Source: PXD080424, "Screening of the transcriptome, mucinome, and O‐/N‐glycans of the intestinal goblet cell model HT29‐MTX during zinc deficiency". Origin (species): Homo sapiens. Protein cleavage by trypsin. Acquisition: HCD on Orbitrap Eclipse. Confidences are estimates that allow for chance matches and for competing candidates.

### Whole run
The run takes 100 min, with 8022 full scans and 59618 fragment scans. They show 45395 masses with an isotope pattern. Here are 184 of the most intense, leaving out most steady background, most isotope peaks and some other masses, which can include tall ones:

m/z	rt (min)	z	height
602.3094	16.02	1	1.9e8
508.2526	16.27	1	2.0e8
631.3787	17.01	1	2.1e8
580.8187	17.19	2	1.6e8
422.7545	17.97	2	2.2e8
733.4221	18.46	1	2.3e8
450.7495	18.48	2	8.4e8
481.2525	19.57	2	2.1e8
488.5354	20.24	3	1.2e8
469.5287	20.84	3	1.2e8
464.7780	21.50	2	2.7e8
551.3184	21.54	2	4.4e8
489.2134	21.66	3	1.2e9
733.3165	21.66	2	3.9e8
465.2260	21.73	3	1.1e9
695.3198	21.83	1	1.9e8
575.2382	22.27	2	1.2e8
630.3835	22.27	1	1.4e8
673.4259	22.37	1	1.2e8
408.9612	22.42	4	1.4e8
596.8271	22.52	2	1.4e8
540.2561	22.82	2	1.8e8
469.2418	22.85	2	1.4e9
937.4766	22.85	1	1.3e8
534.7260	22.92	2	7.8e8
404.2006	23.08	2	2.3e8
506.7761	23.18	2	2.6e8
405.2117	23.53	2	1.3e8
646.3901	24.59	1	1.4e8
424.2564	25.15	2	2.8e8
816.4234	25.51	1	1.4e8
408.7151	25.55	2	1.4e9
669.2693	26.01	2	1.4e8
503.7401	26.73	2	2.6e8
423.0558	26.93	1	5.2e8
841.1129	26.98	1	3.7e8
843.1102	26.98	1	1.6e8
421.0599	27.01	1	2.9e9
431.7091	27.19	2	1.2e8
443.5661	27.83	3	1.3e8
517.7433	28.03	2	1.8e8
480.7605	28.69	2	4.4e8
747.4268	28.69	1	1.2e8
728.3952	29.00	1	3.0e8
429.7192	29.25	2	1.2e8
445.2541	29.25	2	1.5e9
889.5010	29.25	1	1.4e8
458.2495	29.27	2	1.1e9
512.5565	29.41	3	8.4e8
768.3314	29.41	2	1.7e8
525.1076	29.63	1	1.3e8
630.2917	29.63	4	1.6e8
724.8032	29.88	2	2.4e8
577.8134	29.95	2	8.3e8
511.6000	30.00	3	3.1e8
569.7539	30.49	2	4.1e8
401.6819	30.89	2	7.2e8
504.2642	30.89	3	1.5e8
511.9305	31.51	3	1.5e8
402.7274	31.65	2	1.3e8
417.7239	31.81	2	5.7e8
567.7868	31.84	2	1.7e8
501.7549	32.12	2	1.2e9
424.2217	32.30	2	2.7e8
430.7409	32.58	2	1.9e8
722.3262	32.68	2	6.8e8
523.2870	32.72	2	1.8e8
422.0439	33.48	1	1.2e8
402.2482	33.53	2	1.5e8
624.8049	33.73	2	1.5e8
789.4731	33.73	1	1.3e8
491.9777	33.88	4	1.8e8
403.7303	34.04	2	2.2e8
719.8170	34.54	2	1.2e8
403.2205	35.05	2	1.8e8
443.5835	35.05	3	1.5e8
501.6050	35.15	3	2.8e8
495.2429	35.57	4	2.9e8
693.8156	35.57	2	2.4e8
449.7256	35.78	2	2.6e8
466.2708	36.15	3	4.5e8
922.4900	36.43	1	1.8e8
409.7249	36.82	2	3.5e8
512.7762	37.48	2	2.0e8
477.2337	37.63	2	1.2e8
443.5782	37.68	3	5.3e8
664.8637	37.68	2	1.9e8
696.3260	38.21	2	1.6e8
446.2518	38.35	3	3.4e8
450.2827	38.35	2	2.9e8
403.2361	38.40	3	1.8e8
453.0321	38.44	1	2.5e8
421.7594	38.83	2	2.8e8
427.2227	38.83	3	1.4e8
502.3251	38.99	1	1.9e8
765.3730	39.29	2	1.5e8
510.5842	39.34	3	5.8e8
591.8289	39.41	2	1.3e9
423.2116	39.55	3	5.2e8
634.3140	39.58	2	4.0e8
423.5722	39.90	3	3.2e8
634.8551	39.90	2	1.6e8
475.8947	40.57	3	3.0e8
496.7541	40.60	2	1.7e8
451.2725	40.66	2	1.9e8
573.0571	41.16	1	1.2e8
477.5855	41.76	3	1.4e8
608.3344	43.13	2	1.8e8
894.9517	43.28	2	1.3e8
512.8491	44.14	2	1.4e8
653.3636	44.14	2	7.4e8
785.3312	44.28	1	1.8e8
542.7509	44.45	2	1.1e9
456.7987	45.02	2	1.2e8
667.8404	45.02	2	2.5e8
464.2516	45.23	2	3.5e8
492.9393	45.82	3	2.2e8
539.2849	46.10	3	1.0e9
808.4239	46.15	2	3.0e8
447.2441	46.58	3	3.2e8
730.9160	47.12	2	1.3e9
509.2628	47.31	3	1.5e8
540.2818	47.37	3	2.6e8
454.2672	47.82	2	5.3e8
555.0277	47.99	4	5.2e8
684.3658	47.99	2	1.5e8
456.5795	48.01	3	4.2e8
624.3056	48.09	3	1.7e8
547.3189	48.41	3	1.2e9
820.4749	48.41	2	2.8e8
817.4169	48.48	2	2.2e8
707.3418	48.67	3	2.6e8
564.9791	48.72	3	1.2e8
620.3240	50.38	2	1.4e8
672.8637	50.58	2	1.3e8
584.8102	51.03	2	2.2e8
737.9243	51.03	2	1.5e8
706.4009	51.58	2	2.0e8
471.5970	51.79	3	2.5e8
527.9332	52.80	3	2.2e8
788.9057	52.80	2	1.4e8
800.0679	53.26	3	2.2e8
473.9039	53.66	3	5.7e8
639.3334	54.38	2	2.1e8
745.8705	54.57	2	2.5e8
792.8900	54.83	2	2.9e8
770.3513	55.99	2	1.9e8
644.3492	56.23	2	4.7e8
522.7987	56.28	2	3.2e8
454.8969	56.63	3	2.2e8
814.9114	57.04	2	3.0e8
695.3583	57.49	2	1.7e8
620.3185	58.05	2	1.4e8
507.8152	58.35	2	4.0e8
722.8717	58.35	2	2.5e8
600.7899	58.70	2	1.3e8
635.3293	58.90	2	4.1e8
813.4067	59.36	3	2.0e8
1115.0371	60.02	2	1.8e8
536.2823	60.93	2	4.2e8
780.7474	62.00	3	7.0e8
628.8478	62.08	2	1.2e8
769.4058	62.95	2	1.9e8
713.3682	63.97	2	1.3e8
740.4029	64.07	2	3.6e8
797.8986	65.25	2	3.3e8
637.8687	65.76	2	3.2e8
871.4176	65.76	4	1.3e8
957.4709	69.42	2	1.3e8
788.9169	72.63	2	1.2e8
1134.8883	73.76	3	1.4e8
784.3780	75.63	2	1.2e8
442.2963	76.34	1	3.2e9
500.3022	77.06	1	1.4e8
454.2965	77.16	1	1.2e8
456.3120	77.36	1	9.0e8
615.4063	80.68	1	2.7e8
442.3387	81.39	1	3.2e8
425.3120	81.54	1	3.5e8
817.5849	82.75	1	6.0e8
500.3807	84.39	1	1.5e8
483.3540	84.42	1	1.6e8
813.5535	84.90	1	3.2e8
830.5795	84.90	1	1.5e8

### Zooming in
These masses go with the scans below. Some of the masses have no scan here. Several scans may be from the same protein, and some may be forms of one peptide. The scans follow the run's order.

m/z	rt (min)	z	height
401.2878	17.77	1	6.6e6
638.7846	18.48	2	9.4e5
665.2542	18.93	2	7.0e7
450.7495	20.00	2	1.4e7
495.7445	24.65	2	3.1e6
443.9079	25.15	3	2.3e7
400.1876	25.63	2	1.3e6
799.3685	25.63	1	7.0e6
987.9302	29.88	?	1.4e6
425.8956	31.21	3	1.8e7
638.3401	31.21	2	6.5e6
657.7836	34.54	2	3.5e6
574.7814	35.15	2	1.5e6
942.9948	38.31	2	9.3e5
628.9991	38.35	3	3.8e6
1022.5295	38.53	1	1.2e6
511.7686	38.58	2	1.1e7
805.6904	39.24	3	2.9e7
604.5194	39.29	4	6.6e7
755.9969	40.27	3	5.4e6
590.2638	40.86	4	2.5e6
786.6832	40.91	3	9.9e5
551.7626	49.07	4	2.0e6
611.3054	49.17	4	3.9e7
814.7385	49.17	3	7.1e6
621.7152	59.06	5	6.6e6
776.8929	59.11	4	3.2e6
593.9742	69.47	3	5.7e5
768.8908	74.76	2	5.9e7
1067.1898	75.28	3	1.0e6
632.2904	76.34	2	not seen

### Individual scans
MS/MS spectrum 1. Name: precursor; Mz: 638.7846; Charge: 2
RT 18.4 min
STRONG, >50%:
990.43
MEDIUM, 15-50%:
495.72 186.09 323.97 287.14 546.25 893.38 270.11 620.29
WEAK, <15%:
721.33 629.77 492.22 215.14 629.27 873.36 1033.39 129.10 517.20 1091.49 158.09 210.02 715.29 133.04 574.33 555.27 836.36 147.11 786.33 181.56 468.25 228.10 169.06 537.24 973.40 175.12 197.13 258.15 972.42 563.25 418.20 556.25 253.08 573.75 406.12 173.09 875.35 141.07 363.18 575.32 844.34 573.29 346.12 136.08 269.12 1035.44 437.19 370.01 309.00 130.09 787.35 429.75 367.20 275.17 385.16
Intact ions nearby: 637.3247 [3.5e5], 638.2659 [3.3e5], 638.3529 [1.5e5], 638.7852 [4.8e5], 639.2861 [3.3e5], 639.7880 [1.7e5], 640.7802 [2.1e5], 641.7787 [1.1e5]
Fragment assignments: y1 +K = 147.11; y2 +Q = 275.17; y4 +GC[Carbamidomethyl] = 492.22; y5 +A = 563.25; y6 +G = 620.29; y7 +T = 721.33; y8 +D = 836.36; y9 +G = 893.38; y10 +P = 990.43; y10^2+ = 495.72; y11 +T = 1091.49; y11^2+ = 546.25; b2 +NA = 186.09; b3 +T = 287.14; y1-18 = 129.10; y1-17 = 130.09; y2-17 = 258.15; y10-18 = 972.42; y10-17 = 973.40; y11-18^2+ = 537.24; b2-17 = 169.06; b3-18 = 269.12; b3-17 = 270.11; a2 = 158.09; prec-18^2+ = 629.77; int(AT) = 173.09; immonium C(cam) = 133.04
Top hit: NATPGDTGAGC[Carbamidomethyl]QK [high]
From: Mucin-5AC (MUC5AC, P98088)
Likely co-fragmented peptide: ELC[Carbamidomethyl]SAC[Carbamidomethyl]HNER/2 at m/z 638.27, with y1 = 175.12; y4 = 555.27; y5 = 715.29; y6 = 786.33; y7 = 873.36; y8 = 1033.39

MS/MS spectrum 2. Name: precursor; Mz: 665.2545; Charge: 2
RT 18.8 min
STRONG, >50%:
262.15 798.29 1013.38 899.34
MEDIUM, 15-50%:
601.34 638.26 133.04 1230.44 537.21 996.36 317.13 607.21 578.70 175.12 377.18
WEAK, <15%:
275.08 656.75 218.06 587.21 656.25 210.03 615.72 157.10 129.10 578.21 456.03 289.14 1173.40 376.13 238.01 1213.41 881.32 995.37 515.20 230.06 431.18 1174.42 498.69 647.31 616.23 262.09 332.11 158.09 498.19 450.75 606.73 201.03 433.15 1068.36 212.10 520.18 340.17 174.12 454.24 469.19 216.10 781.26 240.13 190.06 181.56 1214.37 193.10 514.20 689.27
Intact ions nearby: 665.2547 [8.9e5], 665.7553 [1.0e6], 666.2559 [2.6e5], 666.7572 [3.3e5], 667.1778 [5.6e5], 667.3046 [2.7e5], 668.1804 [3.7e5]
Fragment assignments: y1 +R = 175.12; y2 +S = 262.15; y3 +D = 377.18; y4 +C[Carbamidomethyl] = 537.21; y5 +T = 638.26; y6 +C[Carbamidomethyl] = 798.29; y7 +T = 899.34; y8 +N = 1013.38; y9 +C[Carbamidomethyl] = 1173.40; y9^2+ = 587.21; y10 +G = 1230.44; y10^2+ = 615.72; b2 +VG = 157.10; b3 +C[Carbamidomethyl] = 317.13; b4 +N = 431.18; b9 = 1068.36; y1-17 = 158.09; y4-17 = 520.18; y6-17 = 781.26; y7-18 = 881.32; y8-18 = 995.37; y8-17 = 996.36; y8-18^2+ = 498.19; y8-17^2+ = 498.69; y9-18^2+ = 578.21; y9-17^2+ = 578.70; y10-17 = 1213.41; y10-17^2+ = 607.21; b5-18 = 514.20; b5-17 = 515.20; a2 = 129.10; a3 = 289.14; prec-18^2+ = 656.25; prec-17^2+ = 656.75; int(GC[Carbamidomethyl]-28) = 190.06; int(GC[Carbamidomethyl]) = 218.06; int(C[Carbamidomethyl]N) = 275.08; int(C[Carbamidomethyl]NT) = 376.13; int(GC[Carbamidomethyl]NT) = 433.15; immonium C(cam) = 133.04
Top hit: VGC[Carbamidomethyl]NTC[Carbamidomethyl]TC[Carbamidomethyl]DSR [high]
From: Mucin-5AC (MUC5AC, P98088)

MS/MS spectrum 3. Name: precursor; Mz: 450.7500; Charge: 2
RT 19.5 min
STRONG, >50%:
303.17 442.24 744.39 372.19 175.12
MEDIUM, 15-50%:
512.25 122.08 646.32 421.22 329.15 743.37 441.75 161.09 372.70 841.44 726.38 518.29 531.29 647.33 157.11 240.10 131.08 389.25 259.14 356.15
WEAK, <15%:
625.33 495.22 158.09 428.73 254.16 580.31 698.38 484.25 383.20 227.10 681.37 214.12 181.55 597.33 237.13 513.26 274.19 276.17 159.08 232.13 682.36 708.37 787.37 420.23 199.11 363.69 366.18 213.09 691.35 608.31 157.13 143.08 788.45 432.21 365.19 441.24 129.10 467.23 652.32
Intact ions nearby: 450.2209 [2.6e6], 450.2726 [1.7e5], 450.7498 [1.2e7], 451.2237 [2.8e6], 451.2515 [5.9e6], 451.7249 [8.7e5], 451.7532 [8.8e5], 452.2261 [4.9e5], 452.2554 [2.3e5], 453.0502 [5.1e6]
Fragment assignments: y1 +R = 175.12; y2 +T = 276.17; y3 +I = 389.25; y4 +E = 518.29; y5 +E = 647.33; y6 +P = 744.39; y6^2+ = 372.70; b2 +RP = 254.16; b3 +E = 383.20; b4 +E = 512.25; b5 +I = 625.33; b6 +T = 726.38; b6^2+ = 363.69; y1-18 = 157.11; y1-17 = 158.09; y2-17 = 259.14; b2-17 = 237.13; b3-18 = 365.19; b3-17 = 366.18; b4-17 = 495.22; b5-17 = 608.31; b6-18 = 708.37; a5 = 597.33; a6 = 698.38; prec-18^2+ = 441.75; prec-17^2+ = 442.24; int(PE-28) = 199.11; int(PE) = 227.10; int(PEE) = 356.15
Top hit: RPEEITR [high]
From: Mucin-5AC (MUC5AC, P98088)

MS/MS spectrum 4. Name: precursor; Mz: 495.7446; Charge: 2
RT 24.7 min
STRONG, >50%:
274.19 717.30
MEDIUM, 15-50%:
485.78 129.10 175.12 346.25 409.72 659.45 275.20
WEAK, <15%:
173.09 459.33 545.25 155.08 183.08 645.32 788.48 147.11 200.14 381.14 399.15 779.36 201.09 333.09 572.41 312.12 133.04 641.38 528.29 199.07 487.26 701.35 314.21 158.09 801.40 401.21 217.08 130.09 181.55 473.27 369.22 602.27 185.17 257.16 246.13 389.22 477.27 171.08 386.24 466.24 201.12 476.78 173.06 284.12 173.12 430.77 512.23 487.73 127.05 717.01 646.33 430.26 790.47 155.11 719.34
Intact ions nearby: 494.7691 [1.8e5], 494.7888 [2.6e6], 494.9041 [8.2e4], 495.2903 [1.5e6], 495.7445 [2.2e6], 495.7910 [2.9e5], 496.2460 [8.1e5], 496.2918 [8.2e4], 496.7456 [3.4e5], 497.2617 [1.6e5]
Fragment assignments: y1 +R = 175.12; y2 +V = 274.19; y3 +D = 389.22; y6^2+ +C[Carbamidomethyl]LR = 409.72; b2 +GD = 173.06; b3 +C[Carbamidomethyl] = 333.09; b5 +LR = 602.27; b6 +D = 717.30; y1-17 = 158.09; y2-17 = 257.16; y4-17 = 528.29; y5-17 = 641.38; y6-17 = 801.40; y6-17^2+ = 401.21; int(DC[Carbamidomethyl]LR) = 545.25; immonium C(cam) = 133.04
Top hit: GDC[Carbamidomethyl]LRDVR [high]
From: Mucin-5AC (MUC5AC, P98088)

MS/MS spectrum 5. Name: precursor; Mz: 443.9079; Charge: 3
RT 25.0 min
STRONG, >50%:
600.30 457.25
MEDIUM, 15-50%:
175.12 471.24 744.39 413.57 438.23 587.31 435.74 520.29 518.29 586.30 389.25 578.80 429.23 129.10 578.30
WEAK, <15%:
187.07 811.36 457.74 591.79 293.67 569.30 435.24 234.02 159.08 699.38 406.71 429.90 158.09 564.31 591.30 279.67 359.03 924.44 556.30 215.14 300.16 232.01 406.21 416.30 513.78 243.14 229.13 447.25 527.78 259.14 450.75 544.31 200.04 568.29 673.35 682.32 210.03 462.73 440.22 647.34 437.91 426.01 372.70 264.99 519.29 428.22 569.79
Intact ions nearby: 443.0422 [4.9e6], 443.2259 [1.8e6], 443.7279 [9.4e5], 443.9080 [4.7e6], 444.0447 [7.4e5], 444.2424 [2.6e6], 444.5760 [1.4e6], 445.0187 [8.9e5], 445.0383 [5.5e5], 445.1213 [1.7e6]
Compared with scan 3, this peptide measures about 429.22 Da heavier. Shared peaks include scan 3's y1, y3, y4, y5, y6 and y6^2+. Moved by the same mass, divided by the ion's charge: that scan's b6^2+ to 578.30 (b9^2+ here).
Fragment assignments: y1 +R = 175.12; y3 +IT = 389.25; y4 +E = 518.29; y5 +E = 647.34; y6 +P = 744.39; y6^2+ = 372.70; y7^2+ +R = 450.75; b4^2+ = 293.67; b6^2+ +PE = 406.71; b7^2+ +E = 471.24; b8^2+ +I = 527.78; b9^2+ +T = 578.30; y1-17 = 158.09; y2-17 = 259.14; y8-17^2+ = 520.29; y9-17^2+ = 600.30; b4-17 = 569.30; b7-17 = 924.44; b9-17^2+ = 569.79; prec-18^3+ = 437.91; prec-17^3+ = 438.23; int(IT) = 215.14; int(EI) = 243.14; b9^2+ M+1 = 578.80
Top hit: IC[Carbamidomethyl]RRPEEITR [high]
From: Mucin-5AC (MUC5AC, P98088)

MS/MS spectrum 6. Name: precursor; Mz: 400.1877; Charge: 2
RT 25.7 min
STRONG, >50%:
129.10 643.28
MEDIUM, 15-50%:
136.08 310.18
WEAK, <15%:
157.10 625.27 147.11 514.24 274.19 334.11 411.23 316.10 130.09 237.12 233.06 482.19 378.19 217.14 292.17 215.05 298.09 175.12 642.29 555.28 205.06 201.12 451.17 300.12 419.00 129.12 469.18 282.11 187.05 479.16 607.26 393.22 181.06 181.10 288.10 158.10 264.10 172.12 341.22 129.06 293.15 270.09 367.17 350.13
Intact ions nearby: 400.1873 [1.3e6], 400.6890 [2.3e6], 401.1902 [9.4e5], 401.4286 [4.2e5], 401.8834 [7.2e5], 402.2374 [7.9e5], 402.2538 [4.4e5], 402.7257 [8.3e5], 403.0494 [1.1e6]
Fragment assignments: y1 +K = 147.11; y2 +Y = 310.18; y3 +T = 411.23; y4 +C = 514.24; y5 +E = 643.28; b2 +GV = 157.10; y1-17 = 130.09; y2-18 = 292.17; y2-17 = 293.15; y3-18 = 393.22; y5-18 = 625.27; a2 = 129.10; int(CT-18) = 187.05; int(CT) = 205.06; int(EC-18) = 215.05; int(EC) = 233.06; int(ECT-18) = 316.10; int(ECT) = 334.11; immonium Y = 136.08
Top hit: GVECTYK [high]
From: Mucin-5AC (MUC5AC, P98088)

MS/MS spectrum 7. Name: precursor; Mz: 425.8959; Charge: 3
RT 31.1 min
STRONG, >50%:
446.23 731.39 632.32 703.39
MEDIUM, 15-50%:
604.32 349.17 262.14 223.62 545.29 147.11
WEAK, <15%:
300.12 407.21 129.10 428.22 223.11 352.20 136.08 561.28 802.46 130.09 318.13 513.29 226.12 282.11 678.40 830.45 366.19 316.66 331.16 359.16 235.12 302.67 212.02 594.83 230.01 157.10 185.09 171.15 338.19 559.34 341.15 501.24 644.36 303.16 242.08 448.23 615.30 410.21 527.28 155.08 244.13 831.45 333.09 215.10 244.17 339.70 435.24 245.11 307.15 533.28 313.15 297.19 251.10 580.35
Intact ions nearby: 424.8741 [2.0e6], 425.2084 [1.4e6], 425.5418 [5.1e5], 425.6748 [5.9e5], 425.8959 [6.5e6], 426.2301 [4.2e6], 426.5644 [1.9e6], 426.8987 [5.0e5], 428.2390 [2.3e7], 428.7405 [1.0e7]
Fragment assignments: y1 +K = 147.11; y2 +D = 262.14; y3 +S = 349.17; y4 +P = 446.23; y4^2+ = 223.62; y5 +V = 545.29; y6 +V = 644.36; y9^2+ +PGA = 435.24; y10^2+ +R = 513.29; y11^2+ +Y = 594.83; b2 +SY = 251.10; b3 +R = 407.21; b5 +PG = 561.28; b6 +A = 632.32; b6^2+ = 316.66; b7 +V = 731.39; b7^2+ = 366.19; b8 +V = 830.45; y1-18 = 129.10; y1-17 = 130.09; y2-18 = 244.13; y2-17 = 245.11; y3-18 = 331.16; y4-18 = 428.22; y5-18 = 527.28; b6-17 = 615.30; a2 = 223.11; a5 = 533.28; a6 = 604.32; a7 = 703.39; a8 = 802.46; int(PG) = 155.08; int(PS-28) = 157.10; int(PS) = 185.09; int(PGA) = 226.12; int(PSD-18) = 282.11; int(PSD) = 300.12; immonium Y = 136.08
Top hit: SYRPGAVVPSDK [high]
From: Mucin-5AC (MUC5AC, P98088)

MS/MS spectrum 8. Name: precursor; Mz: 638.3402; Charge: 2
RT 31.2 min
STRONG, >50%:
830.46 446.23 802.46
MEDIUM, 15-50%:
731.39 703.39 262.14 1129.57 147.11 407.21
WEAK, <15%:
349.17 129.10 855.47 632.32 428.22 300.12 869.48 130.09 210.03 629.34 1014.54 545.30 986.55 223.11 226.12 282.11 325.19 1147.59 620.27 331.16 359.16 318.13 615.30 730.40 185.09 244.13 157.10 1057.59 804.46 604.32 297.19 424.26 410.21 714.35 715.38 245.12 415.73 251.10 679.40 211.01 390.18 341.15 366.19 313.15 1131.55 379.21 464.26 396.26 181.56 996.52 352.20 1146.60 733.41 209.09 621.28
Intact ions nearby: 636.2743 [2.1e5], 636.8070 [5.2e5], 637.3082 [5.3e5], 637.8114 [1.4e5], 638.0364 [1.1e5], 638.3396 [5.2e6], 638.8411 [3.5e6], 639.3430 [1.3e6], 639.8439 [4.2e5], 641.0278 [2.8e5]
Same neutral mass as scan 7, at another charge and at about the same time. Shared peaks include scan 7's b6, b7, b8, y1, y2, y3, y4 and y5.
Fragment assignments: y1 +K = 147.11; y2 +D = 262.14; y3 +S = 349.17; y4 +P = 446.23; y5 +V = 545.30; y9 = 869.48; b2 +SY = 251.10; b3 +R = 407.21; b6 +PGA = 632.32; b7 +V = 731.39; b8 +V = 830.46; b8^2+ = 415.73; b9^2+ +P = 464.26; b10 +S = 1014.54; b11 +D = 1129.57; y1-18 = 129.10; y1-17 = 130.09; y2-18 = 244.13; y2-17 = 245.12; y3-18 = 331.16; y4-18 = 428.22; b3-17 = 390.18; b6-17 = 615.30; b7-17 = 714.35; b10-18 = 996.52; a2 = 223.11; a3 = 379.21; a6 = 604.32; a7 = 703.39; a8 = 802.46; a10 = 986.55; prec-18^2+ = 629.34; int(PS-28) = 157.10; int(PS) = 185.09; int(PGA) = 226.12; int(PSD-18) = 282.11; int(PSD) = 300.12; int(PGAV) = 325.19; int(PGAVV) = 424.26
Top hit: SYRPGAVVPSDK [high]
From: Mucin-5AC (MUC5AC, P98088)

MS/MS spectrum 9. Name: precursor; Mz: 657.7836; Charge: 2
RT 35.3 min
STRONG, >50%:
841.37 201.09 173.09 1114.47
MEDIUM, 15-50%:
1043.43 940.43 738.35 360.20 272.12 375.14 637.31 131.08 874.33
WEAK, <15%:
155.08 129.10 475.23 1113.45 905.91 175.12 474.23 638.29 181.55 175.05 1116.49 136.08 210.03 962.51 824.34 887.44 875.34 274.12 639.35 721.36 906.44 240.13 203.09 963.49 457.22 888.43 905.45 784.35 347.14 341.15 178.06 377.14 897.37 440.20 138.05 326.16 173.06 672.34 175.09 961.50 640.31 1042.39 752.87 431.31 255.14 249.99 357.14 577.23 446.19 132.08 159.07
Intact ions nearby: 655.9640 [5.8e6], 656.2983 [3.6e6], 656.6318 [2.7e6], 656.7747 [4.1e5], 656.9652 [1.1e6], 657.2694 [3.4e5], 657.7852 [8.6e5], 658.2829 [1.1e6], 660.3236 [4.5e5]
Fragment assignments: y1 +R = 175.12; y3 +GQ = 360.20; y4 +N = 474.23; y5 +Y = 637.31; y6 +T = 738.35; y7 +C = 841.37; y8 +V = 940.43; y9 +C = 1043.43; y10 +A = 1114.47; b2 +AE = 201.09; b3 +A = 272.12; b4 +C = 375.14; y4-17 = 457.22; y7-17 = 824.34; a2 = 173.09; a4 = 347.14; int(AC) = 175.05; int(CV) = 203.09; int(ACV) = 274.12; immonium Y = 136.08
Top hit: AEACVCTYNGQR [high]
From: Mucin-5AC (MUC5AC, P98088)

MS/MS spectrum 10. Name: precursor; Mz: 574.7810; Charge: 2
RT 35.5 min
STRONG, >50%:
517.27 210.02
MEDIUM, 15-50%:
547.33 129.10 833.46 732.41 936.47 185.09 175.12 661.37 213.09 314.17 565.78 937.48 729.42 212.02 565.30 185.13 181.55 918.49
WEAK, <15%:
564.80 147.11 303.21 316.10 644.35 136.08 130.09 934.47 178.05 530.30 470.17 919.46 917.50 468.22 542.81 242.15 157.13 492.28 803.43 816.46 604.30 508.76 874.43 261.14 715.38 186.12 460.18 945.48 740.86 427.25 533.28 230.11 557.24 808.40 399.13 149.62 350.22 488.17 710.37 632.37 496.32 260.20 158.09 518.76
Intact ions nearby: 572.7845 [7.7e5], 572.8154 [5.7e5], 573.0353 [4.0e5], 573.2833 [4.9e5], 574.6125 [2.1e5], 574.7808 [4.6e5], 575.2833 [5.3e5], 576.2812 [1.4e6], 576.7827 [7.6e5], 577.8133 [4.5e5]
Fragment assignments: y1 +K = 147.11; y2 +R = 303.21; y4 +PF = 547.33; y5 +N = 661.37; y6 +A = 732.41; y7 +T = 833.46; y8 +C = 936.47; y9^2+ +P = 517.27; b2 +DP = 213.09; b3 +C = 316.10; b5 +TA = 488.17; y1-18 = 129.10; y1-17 = 130.09; y4-17 = 530.30; y5-17 = 644.35; y6-17 = 715.38; y9-17^2+ = 508.76; b4-18 = 399.13; b5-18 = 470.17; a2 = 185.09; a5 = 460.18; prec-18^2+ = 565.78
Top hit: DPCTANPFRK [high]
From: Mucin-5AC (MUC5AC, P98088) (or a close relative)

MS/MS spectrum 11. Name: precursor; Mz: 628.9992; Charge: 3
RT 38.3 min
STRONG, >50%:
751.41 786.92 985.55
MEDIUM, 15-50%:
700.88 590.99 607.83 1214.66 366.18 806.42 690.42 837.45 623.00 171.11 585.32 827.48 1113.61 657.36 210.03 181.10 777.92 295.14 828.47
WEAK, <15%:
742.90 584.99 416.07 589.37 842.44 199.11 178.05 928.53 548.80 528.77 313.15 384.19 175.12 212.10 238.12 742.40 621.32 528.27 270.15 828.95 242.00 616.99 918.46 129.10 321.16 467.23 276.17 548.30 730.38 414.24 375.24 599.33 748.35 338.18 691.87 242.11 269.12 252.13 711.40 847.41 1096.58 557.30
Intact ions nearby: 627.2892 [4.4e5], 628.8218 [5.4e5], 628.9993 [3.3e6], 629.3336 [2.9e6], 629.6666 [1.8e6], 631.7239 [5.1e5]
Fragment assignments: y1 +R = 175.12; y2 +T = 276.17; y3 +V = 375.24; y5 +TL = 589.37; y6 +T = 690.42; y7 +H = 827.48; y7^2+ = 414.24; y8 +T = 928.53; y9 +G = 985.55; y10 +Q = 1113.61; y10^2+ = 557.30; y11 +T = 1214.66; y11^2+ = 607.83; y12^2+ +V = 657.36; y13^2+ +S = 700.88; y14^2+ +T = 751.41; y15^2+ +A = 786.92; y16^2+ +T = 837.45; y17^3+ +P = 590.99; b3 +GGP = 212.10; b4 +T = 313.15; b5 +A = 384.19; y10-17 = 1096.58; y10-18^2+ = 548.30; y10-17^2+ = 548.80; y11-17^2+ = 599.33; y13-18^2+ = 691.87; y14-18^2+ = 742.40; y14-17^2+ = 742.90; y15-18^2+ = 777.92; y16-17^2+ = 828.95; b4-18 = 295.14; b5-18 = 366.18; b6-18 = 467.23; prec-18^3+ = 623.00; int(PT-28) = 171.11; int(PT-18) = 181.10; int(PT) = 199.11; int(PTA-18) = 252.13; int(PTA) = 270.15
Top hit: GGPTATSVTQGTHTTLVTR [high]
From: Mucin-5AC (MUC5AC, P98088)

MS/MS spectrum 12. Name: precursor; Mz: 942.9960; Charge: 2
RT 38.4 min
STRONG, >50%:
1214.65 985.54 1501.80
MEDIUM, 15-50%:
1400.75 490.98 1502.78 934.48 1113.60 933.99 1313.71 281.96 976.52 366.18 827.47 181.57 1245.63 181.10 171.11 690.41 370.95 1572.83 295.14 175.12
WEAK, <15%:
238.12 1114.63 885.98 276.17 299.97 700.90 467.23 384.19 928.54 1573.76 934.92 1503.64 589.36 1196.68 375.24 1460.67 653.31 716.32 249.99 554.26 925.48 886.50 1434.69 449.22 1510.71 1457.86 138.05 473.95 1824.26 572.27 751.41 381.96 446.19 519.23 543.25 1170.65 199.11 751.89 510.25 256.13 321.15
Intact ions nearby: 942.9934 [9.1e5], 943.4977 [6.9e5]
The same neutral mass as scan 11, at another charge and at about the same time. Shared peaks include scan 11's y5, y6, y7, y8, y9, y10, y11 and y14^2+.
Fragment assignments: y1 +R = 175.12; y2 +T = 276.17; y3 +V = 375.24; y5 +TL = 589.36; y6 +T = 690.41; y7 +H = 827.47; y8 +T = 928.54; y9 +G = 985.54; y10 +Q = 1113.60; y11 +T = 1214.65; y12 +V = 1313.71; y13 +S = 1400.75; y14 +T = 1501.80; y14^2+ = 751.41; y15 +A = 1572.83; y17^2+ +PT = 885.98; b5 = 384.19; b7 +TS = 572.27; b4-18 = 295.14; b5-18 = 366.18; b6-18 = 467.23; b7-18 = 554.26; prec-18^2+ = 933.99; prec-17^2+ = 934.48; int(PT-28) = 171.11; int(PT-18) = 181.10; int(PT) = 199.11; int(GPT-18) = 238.12; int(GPT) = 256.13
Top hit: GGPTATSVTQGTHTTLVTR [high]
From: Mucin-5AC (MUC5AC, P98088)

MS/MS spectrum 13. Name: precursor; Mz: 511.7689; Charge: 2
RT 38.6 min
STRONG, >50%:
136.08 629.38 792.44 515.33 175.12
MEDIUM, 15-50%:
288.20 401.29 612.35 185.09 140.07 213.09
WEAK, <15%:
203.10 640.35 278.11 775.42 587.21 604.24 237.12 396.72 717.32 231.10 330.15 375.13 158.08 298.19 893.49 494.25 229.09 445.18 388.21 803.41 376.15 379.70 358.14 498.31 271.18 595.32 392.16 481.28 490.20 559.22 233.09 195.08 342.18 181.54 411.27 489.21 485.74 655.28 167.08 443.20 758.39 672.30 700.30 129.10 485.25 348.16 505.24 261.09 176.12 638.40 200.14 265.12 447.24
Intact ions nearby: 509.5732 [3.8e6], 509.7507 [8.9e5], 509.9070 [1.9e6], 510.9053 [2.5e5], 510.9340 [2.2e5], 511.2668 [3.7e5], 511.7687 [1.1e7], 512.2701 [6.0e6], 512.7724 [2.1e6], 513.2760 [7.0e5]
Fragment assignments: y1 +R = 175.12; y2 +I = 288.20; y3 +I = 401.29; y4 +N = 515.33; y5 +N = 629.38; y6 +Y = 792.44; y6^2+ = 396.72; y7 +T = 893.49; y7^2+ = 447.24; b2 +ET = 231.10; y2-17 = 271.18; y4-17 = 498.31; y5-17 = 612.35; y6-17 = 775.42; y6-17^2+ = 388.21; b2-18 = 213.09; b4-18 = 490.20; b5-18 = 604.24; b6-18 = 717.32; a2 = 203.10; int(NN) = 229.09; int(TY-28) = 237.12; int(TY) = 265.12; int(YN) = 278.11; int(NNI) = 342.18; int(YNN) = 392.16; immonium Y = 136.08
Top hit: ETYNNIIR [high]
From: Mucin-5AC (MUC5AC, P98088)

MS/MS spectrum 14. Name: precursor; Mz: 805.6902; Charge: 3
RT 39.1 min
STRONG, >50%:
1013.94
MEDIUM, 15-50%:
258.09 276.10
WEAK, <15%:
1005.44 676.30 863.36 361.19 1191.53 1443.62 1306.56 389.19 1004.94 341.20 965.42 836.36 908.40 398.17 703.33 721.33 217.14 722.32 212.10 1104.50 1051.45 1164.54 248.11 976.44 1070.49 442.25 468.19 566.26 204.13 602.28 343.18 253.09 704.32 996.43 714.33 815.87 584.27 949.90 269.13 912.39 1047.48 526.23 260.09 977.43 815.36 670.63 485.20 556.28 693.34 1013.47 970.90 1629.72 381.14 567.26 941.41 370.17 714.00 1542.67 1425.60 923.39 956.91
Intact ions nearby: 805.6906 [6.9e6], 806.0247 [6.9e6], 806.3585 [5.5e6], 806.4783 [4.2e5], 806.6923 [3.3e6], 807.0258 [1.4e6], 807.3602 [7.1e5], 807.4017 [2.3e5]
Fragment assignments: y2 +GK = 204.13; y3 +H = 341.20; y4 +T = 442.25; y5 +C[Carbamidomethyl] = 602.28; y6 +T = 703.33; y7 +C[Carbamidomethyl] = 863.36; y8 +I = 976.44; y9 +A = 1047.48; y10 +G = 1104.50; y11 +S = 1191.53; y12 +D = 1306.56; y13 +H = 1443.62; y13^2+ = 722.32; y14 +V = 1542.67; y15 +S = 1629.72; y15^2+ = 815.36; y17^2+ +GE = 908.40; y18^2+ +N = 965.42; y19^2+ +P = 1013.94; y20^2+ +I = 1070.49; b3 +GSM = 276.10; b4 +I = 389.19; y5-18 = 584.27; y13-18 = 1425.60; y18-17^2+ = 956.91; y19-18^2+ = 1004.94; y19-17^2+ = 1005.44; b3-18 = 258.09; a3 = 248.11; a4 = 361.19; int(PN) = 212.10; int(HD) = 253.09; int(DSG) = 260.09; int(PNG) = 269.13; int(PNGE) = 398.17; int(PNGES) = 485.20; y15^2+ M+1 = 815.87
Top hit: GSMIPNGESVHDSGAIC[Carbamidomethyl]TC[Carbamidomethyl]THGK [high]
From: Mucin-5AC (MUC5AC, P98088)

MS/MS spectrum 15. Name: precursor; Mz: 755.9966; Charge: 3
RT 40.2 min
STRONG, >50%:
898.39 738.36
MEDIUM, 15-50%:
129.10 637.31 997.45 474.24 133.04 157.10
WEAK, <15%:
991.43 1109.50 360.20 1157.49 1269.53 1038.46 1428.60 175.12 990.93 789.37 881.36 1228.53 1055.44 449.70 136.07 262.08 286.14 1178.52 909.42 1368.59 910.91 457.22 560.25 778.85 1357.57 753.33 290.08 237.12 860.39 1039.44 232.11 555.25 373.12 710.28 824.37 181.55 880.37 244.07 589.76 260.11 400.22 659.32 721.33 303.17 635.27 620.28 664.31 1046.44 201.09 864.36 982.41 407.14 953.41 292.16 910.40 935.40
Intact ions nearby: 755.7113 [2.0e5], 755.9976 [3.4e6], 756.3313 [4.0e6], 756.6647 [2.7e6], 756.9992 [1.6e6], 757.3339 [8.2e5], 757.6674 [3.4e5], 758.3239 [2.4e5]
Compared with scan 9, the neutral mass is about 951.42 Da heavier. The peaks in common include that scan's y1, y3, y4, y5 and y6.
Fragment assignments: y1 +R = 175.12; y3 +GQ = 360.20; y4 +N = 474.24; y5 +Y = 637.31; y6 +T = 738.36; y7 +C[Carbamidomethyl] = 898.39; y7^2+ = 449.70; y8 +V = 997.45; y9 +C[Carbamidomethyl] = 1157.49; y10 +A = 1228.53; y11 +E = 1357.57; y12 +A = 1428.60; y13^2+ +K = 778.85; y14^2+ +Y = 860.39; y15^2+ +T = 910.91; y16^2+ +C[Carbamidomethyl] = 990.93; y17^2+ +E = 1055.44; b2 +GV = 157.10; b3 +E = 286.14; b6 +C[Carbamidomethyl]TY = 710.28; b8 +KA = 909.42; b9 +E = 1038.46; b10 +A = 1109.50; b10^2+ = 555.25; b11 +C[Carbamidomethyl] = 1269.53; b11^2+ = 635.27; b12 +V = 1368.59; b17^2+ = 982.41; b18^2+ +Q = 1046.44; y4-17 = 457.22; y5-17 = 620.28; y6-17 = 721.33; y7-18 = 880.37; y7-17 = 881.36; a2 = 129.10; int(C[Carbamidomethyl]V-28) = 232.11; int(C[Carbamidomethyl]T-18) = 244.07; int(C[Carbamidomethyl]V) = 260.11; int(C[Carbamidomethyl]T) = 262.08; int(EC[Carbamidomethyl]) = 290.08; immonium Y = 136.07; y16^2+ M+1 = 991.43
Top hit: GVEC[Carbamidomethyl]TYKAEAC[Carbamidomethyl]VC[Carbamidomethyl]TYNGQR [high]
From: Mucin-5AC (MUC5AC, P98088)

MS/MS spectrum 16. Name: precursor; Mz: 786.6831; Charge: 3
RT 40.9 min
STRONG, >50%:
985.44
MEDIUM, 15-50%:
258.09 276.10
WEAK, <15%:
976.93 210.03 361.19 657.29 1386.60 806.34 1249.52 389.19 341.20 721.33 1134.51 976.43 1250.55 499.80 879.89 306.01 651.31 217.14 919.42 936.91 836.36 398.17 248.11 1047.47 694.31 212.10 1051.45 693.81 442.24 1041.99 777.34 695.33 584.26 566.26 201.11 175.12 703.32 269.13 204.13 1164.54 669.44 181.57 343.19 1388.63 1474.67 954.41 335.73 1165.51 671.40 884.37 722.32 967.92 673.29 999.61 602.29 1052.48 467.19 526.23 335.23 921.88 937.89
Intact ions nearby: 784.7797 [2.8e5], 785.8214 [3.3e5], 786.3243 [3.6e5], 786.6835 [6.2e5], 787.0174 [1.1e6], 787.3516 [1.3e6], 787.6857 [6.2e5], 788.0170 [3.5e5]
Compared with scan 14, this peptide measures about 57.02 Da lighter. Recurring here: that scan's y2, y3, y4, y6, y8, y9 and y13^2+. Moved by the same mass, divided by the ion's charge: that scan's y17^2+ to 879.89 (y16^2+ here).
Fragment assignments: y2 +GK = 204.13; y3 +H = 341.20; y4 +T = 442.24; y6 +TC[Carbamidomethyl] = 703.32; y8 +IC[Carbamidomethyl] = 976.43; y9 +A = 1047.47; y13^2+ = 722.32; y16^2+ +ESV = 879.89; b10 = 1052.48; b11^2+ +D = 584.26; b5-17 = 526.23
Top hit: SMIPNGESVHDSGAIC[Carbamidomethyl]TC[Carbamidomethyl]THGK [fairly high]
From: Mucin-5AC (MUC5AC, P98088)

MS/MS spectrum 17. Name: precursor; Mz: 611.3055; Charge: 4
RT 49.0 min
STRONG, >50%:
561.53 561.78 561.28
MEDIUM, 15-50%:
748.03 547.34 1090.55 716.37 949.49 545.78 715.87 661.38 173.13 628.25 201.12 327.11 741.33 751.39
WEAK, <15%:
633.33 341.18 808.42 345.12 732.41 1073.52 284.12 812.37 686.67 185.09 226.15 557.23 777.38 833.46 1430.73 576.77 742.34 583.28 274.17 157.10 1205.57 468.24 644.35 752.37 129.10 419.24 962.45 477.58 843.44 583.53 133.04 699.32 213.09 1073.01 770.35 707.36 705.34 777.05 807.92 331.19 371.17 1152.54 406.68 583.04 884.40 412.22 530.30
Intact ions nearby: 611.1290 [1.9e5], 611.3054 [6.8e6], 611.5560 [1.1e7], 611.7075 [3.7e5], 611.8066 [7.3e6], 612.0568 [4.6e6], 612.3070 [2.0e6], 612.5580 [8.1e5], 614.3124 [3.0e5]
Relative to scan 10, this peptide measures about 1293.65 Da heavier. The peaks in common include scan 10's y4, y5, y6 and y7.
Fragment assignments: y4 = 547.34; y4^2+ = 274.17; y5 +N = 661.38; y5^2+ = 331.19; y6 +A = 732.41; y7 +T = 833.46; y9 +PC[Carbamidomethyl] = 1090.55; y9^2+ = 545.78; y10 +D = 1205.57; y12 +PK = 1430.73; y12^2+ = 715.87; y12^3+ = 477.58; y13^2+ +A = 751.39; y14^2+ +L = 807.92; y15^2+ +A = 843.44; y17^2+ +PD = 949.49; y17^3+ = 633.33; y18^3+ +C[Carbamidomethyl] = 686.67; y19^2+ +S = 1073.01; y20^3+ +P = 748.03; y20^4+ = 561.28; y21^3+ +S = 777.05; b2 +LS = 201.12; y1-18 = 129.10; y5-17 = 644.35; y9-17 = 1073.52; y12-17^2+ = 707.36; a2 = 173.13; int(SP-28) = 157.10; int(SP) = 185.09; int(PD) = 213.09; int(PK) = 226.15; int(PDA) = 284.12; int(PSC[Carbamidomethyl]-18) = 327.11; int(PKD) = 341.18; int(PSC[Carbamidomethyl]) = 345.12; int(APKD) = 412.22; int(PKDPC[Carbamidomethyl]T) = 699.32; immonium C(cam) = 133.04; y20^4+ M+1 = 561.53; y20^4+ M+2 = 561.78; y12^2+ M+1 = 716.37; y21^3+ M+1 = 777.38
Top hit: LSPSC[Carbamidomethyl]PDALAPKDPC[Carbamidomethyl]TANPFRK [high]
From: Mucin-5AC (MUC5AC, P98088) (or a close relative)

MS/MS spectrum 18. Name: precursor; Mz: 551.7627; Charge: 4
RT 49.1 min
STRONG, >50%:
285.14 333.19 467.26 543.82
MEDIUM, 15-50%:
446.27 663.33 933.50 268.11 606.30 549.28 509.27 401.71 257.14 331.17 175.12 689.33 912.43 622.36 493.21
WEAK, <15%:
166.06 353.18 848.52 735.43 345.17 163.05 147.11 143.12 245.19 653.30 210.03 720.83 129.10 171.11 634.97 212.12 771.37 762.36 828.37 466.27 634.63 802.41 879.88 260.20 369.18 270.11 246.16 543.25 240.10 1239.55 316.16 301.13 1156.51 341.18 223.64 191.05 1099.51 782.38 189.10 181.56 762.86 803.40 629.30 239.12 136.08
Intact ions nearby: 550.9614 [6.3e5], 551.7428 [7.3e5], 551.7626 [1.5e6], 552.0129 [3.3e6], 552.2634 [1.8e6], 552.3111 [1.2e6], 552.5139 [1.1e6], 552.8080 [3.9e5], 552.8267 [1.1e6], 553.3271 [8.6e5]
Fragment assignments: y1 +R = 175.12; y2 +A = 246.16; y3 +S = 333.19; y4 +I = 446.27; y4^2+ = 223.64; y5 +C = 549.28; y6 +G = 606.30; y7 +G = 663.33; b2 +FH = 285.14; b6 = 653.30; b13^2+ = 720.83; b16^2+ +TGG = 828.37; b17^2+ +C = 879.88; y3-17 = 316.16; a2 = 257.14; int(HT) = 239.12; int(PGD) = 270.11; int(YH) = 301.13; int(PGDV) = 369.18; immonium Y = 136.08
Top hit: FHPGDVIYHTTDGTGGCISAR [high]
From: Mucin-5AC (MUC5AC, P98088)

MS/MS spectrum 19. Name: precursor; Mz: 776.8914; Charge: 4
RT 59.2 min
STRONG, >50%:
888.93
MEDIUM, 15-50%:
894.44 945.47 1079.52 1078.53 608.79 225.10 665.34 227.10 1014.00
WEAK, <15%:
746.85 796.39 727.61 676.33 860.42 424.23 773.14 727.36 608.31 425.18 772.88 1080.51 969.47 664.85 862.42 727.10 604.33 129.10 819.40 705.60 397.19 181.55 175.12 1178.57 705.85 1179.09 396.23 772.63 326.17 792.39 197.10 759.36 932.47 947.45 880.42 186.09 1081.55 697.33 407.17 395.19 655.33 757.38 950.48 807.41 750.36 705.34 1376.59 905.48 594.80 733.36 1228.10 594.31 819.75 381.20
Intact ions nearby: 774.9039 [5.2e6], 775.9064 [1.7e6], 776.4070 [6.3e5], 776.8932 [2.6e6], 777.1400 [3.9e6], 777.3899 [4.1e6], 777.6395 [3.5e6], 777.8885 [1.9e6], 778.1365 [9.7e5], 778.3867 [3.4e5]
Fragment assignments: y1 +R = 175.12; y5 = 604.33; y6 +E = 733.36; y7 +E = 862.42; y11^2+ = 697.33; y12^2+ +V = 746.85; y13^2+ +V = 796.39; y14^2+ +Q = 860.42; y15^2+ +G = 888.93; y16^2+ +L = 945.47; y17^2+ +H = 1014.00; y17^3+ = 676.33; y20^2+ +SIE = 1178.57; y21^2+ +V = 1228.10; y23^3+ +PE = 894.44; y25^4+ +SH = 727.10; b4 = 424.23; b11^2+ = 608.31; b12^2+ +L = 664.85; b14^2+ +GQ = 757.38; y11-17 = 1376.59; y15-17^2+ = 880.42; b8-17 = 819.40; a4 = 396.23; prec-17^4+ = 772.63; int(GQ) = 186.09; int(SH-28) = 197.10; int(SH) = 225.10; int(PE) = 227.10; int(PEVSIE) = 655.33; y25^4+ M+1 = 727.36; y25^4+ M+2 = 727.61; prec-17^4+ M+1 = 772.88; prec-17^4+ M+2 = 773.14
Top hit: AKSHPEVSIEHLGQVVQC[Carbamidomethyl]SREEGLVC[Carbamidomethyl]R [high]
From: Mucin-5AC (MUC5AC, P98088)

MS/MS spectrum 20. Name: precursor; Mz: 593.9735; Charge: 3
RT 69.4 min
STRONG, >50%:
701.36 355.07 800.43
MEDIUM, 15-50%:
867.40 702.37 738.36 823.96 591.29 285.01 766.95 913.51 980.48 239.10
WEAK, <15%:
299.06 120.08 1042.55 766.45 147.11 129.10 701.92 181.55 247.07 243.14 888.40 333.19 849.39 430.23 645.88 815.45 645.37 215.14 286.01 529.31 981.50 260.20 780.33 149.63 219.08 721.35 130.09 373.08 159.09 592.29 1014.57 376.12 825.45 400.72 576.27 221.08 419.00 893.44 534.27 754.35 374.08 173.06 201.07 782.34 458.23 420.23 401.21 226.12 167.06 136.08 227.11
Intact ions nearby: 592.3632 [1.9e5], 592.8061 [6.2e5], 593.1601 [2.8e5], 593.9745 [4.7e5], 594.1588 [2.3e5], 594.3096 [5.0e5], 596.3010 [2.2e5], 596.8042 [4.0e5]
Fragment assignments: y1 +K = 147.11; y2 +W = 333.19; y3 +S = 420.23; y4 +N = 534.27; y5 +G = 591.29; y6 +F = 738.36; y7 +E = 867.40; y8 +L = 980.48; b4 = 430.23; b5 +V = 529.31; b7 +GD = 701.36; b8 +V = 800.43; b8^2+ = 400.72; b9 +L = 913.51; b10 +E = 1042.55; y1-18 = 129.10; y1-17 = 130.09; y7-18 = 849.39; b2-17 = 227.11; int(GD) = 173.06; immonium F = 120.08; immonium W = 159.09
Top hit: SRSVVGDVLEFGNSWK [high]
From: Mucin-5AC (MUC5AC, P98088)

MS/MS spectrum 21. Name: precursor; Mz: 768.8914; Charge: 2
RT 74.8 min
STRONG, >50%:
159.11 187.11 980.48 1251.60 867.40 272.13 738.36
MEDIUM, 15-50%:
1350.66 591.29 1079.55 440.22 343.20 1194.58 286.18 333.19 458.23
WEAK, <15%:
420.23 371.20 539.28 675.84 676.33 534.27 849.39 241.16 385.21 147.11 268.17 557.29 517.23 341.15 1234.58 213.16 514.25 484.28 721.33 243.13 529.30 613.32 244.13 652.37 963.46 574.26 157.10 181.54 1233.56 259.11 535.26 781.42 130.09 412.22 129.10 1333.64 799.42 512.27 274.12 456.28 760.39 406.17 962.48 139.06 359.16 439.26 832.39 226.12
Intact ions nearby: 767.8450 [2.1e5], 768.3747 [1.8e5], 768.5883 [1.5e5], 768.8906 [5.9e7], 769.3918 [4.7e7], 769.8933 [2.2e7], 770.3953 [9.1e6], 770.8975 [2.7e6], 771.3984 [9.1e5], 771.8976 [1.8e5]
Relative to scan 20, the neutral mass is about 243.13 Da lighter. Shared peaks include scan 20's y1, y2, y3, y4, y5, y6, y7 and y8. Shifted by that mass: that scan's b4 to 187.11 (b2 here), b5 to 286.18 (b3 here), b7 to 458.23 (b5 here), b8 to 557.29 (b6 here), b10 to 799.42 (b8 here).
Fragment assignments: y1 +K = 147.11; y2 +W = 333.19; y3 +S = 420.23; y4 +N = 534.27; y5 +G = 591.29; y6 +F = 738.36; y7 +E = 867.40; y8 +L = 980.48; y9 +V = 1079.55; y10 +D = 1194.58; y11 +G = 1251.60; y12 +V = 1350.66; y12^2+ = 675.84; b2 +SV = 187.11; b3 +V = 286.18; b4 +G = 343.20; b5 +D = 458.23; b6 +V = 557.29; b8 +LE = 799.42; y1-18 = 129.10; y1-17 = 130.09; y5-17 = 574.26; y6-17 = 721.33; y7-18 = 849.39; y8-18 = 962.48; y8-17 = 963.46; y11-17 = 1234.58; y12-17 = 1333.64; b3-18 = 268.17; b5-18 = 440.22; b6-18 = 539.28; b7-18 = 652.37; b8-18 = 781.42; a2 = 159.11; a6 = 529.30; prec-17^2+ = 760.39; int(VG) = 157.10; int(VL) = 213.16; int(LE) = 243.13; int(VGD) = 272.13; int(SW) = 274.12; int(VVGD) = 371.20; int(GDVL) = 385.21; int(FGNS) = 406.17
Top hit: SVVGDVLEFGNSWK [high]
From: Mucin-5AC (MUC5AC, P98088)

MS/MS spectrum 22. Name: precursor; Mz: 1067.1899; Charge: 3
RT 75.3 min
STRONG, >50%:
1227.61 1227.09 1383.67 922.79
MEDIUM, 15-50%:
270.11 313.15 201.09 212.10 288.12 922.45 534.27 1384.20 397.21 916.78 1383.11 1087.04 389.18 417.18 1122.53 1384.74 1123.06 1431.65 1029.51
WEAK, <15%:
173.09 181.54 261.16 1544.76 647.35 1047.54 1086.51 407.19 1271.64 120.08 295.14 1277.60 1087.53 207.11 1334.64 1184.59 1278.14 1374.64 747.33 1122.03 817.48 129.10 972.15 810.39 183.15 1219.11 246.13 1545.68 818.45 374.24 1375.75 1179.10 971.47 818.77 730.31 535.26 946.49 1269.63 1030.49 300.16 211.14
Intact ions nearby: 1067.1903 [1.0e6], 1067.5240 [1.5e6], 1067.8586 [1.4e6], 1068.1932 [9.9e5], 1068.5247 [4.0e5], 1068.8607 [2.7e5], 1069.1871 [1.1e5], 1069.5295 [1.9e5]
Fragment assignments: y2 +NK = 261.16; y3 +L = 374.24; y4 +C[Carbamidomethyl] = 534.27; y5 +I = 647.35; y8 +EGL = 946.49; y9 +T = 1047.54; y10 +H = 1184.59; y11 +S = 1271.64; y12 +C[Carbamidomethyl] = 1431.65; y13 +I = 1544.76; y19^2+ = 1086.51; y20^2+ +A = 1122.03; y22^2+ +PL = 1227.09; y23^2+ +T = 1277.60; y24^2+ +N = 1334.64; y26^3+ +FP = 971.47; b2 +AE = 201.09; b3 +S = 288.12; b7 = 747.33; y1-18 = 129.10; y25-17^2+ = 1374.64; b3-18 = 270.11; b4-18 = 417.18; b7-17 = 730.31; a2 = 173.09; immonium F = 120.08; y20^2+ M+1 = 1122.53
Top hit: AESFPNTPLADLGQDVIC[Carbamidomethyl]SHTEGLIC[Carbamidomethyl]LNK [high]
From: Mucin-5AC (MUC5AC, P98088)

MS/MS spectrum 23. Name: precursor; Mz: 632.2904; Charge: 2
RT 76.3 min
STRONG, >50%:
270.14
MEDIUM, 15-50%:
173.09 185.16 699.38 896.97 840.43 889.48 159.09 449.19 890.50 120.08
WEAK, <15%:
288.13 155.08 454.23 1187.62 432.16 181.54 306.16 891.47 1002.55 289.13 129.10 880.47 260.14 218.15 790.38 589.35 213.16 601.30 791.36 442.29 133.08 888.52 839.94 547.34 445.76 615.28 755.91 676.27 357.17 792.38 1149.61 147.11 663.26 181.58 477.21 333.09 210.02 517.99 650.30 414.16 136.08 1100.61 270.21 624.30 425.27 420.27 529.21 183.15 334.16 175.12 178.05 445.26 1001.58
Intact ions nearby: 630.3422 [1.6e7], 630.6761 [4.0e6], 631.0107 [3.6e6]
Fragment assignments: y2 +GP = 173.09; y3 +P = 270.14; y4 +S = 357.17; y5 +P = 454.23; y6 +F = 601.30; b2 +WF = 334.16; b3 +D = 449.19; b5 +VD = 663.26; y2-18 = 155.08; a2 = 306.16; immonium F = 120.08; immonium W = 159.09
Top hit: WFDVDFPSPGP [high]
From: Mucin-5AC (MUC5AC, P98088)

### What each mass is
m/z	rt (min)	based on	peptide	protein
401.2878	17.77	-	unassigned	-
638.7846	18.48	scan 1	NATPGDTGAGC[Carbamidomethyl]QK	MUC5AC
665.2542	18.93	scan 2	VGC[Carbamidomethyl]NTC[Carbamidomethyl]TC[Carbamidomethyl]DSR	MUC5AC
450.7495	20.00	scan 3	RPEEITR	MUC5AC
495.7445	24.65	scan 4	GDC[Carbamidomethyl]LRDVR	MUC5AC
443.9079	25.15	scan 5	IC[Carbamidomethyl]RRPEEITR	MUC5AC
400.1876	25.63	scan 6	GVECTYK	MUC5AC
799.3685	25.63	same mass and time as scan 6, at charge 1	GVECTYK	MUC5AC
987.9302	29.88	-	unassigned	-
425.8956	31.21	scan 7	SYRPGAVVPSDK	MUC5AC
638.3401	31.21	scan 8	SYRPGAVVPSDK	MUC5AC
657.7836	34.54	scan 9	AEACVCTYNGQR	MUC5AC
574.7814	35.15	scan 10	DPCTANPFRK	MUC5AC (or a close relative)
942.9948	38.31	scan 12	GGPTATSVTQGTHTTLVTR	MUC5AC
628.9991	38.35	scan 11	GGPTATSVTQGTHTTLVTR	MUC5AC
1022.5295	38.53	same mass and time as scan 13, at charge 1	ETYNNIIR	MUC5AC
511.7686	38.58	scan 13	ETYNNIIR	MUC5AC
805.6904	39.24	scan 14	GSMIPNGESVHDSGAIC[Carbamidomethyl]TC[Carbamidomethyl]THGK	MUC5AC
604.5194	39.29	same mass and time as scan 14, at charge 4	GSMIPNGESVHDSGAIC[Carbamidomethyl]TC[Carbamidomethyl]THGK	MUC5AC
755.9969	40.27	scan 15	GVEC[Carbamidomethyl]TYKAEAC[Carbamidomethyl]VC[Carbamidomethyl]TYNGQR	MUC5AC
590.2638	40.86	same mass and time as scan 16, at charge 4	SMIPNGESVHDSGAIC[Carbamidomethyl]TC[Carbamidomethyl]THGK	MUC5AC
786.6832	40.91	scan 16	SMIPNGESVHDSGAIC[Carbamidomethyl]TC[Carbamidomethyl]THGK	MUC5AC
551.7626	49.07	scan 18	FHPGDVIYHTTDGTGGCISAR	MUC5AC
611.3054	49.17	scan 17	LSPSC[Carbamidomethyl]PDALAPKDPC[Carbamidomethyl]TANPFRK	MUC5AC (or a close relative)
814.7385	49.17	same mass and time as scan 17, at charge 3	LSPSC[Carbamidomethyl]PDALAPKDPC[Carbamidomethyl]TANPFRK	MUC5AC (or a close relative)
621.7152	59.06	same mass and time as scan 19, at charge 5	AKSHPEVSIEHLGQVVQC[Carbamidomethyl]SREEGLVC[Carbamidomethyl]R	MUC5AC
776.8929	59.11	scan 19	AKSHPEVSIEHLGQVVQC[Carbamidomethyl]SREEGLVC[Carbamidomethyl]R	MUC5AC
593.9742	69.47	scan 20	SRSVVGDVLEFGNSWK	MUC5AC
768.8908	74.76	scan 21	SVVGDVLEFGNSWK	MUC5AC
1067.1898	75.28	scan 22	AESFPNTPLADLGQDVIC[Carbamidomethyl]SHTEGLIC[Carbamidomethyl]LNK	MUC5AC
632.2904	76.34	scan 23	WFDVDFPSPGP	MUC5AC

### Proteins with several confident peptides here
- Scans 1, 2, 3, 4, 5, 6, 7, 8, 9, 10, 11, 12, 13, 14, 15, 16, 17, 18, 19, 20, 21, 22 and 23: 21 peptides of Mucin-5AC (MUC5AC, P98088). These scans cover residues 767-789, 813-825, 880-890, 1051-1088, 1194-1201, 1243-1254, 1265-1304, 1626-1654, 1723-1741, 1752-1762, 1768-1775, 1780-1789 and 1794-1820 of its 5654 residues. 2 of the peptides could also come from a close relative.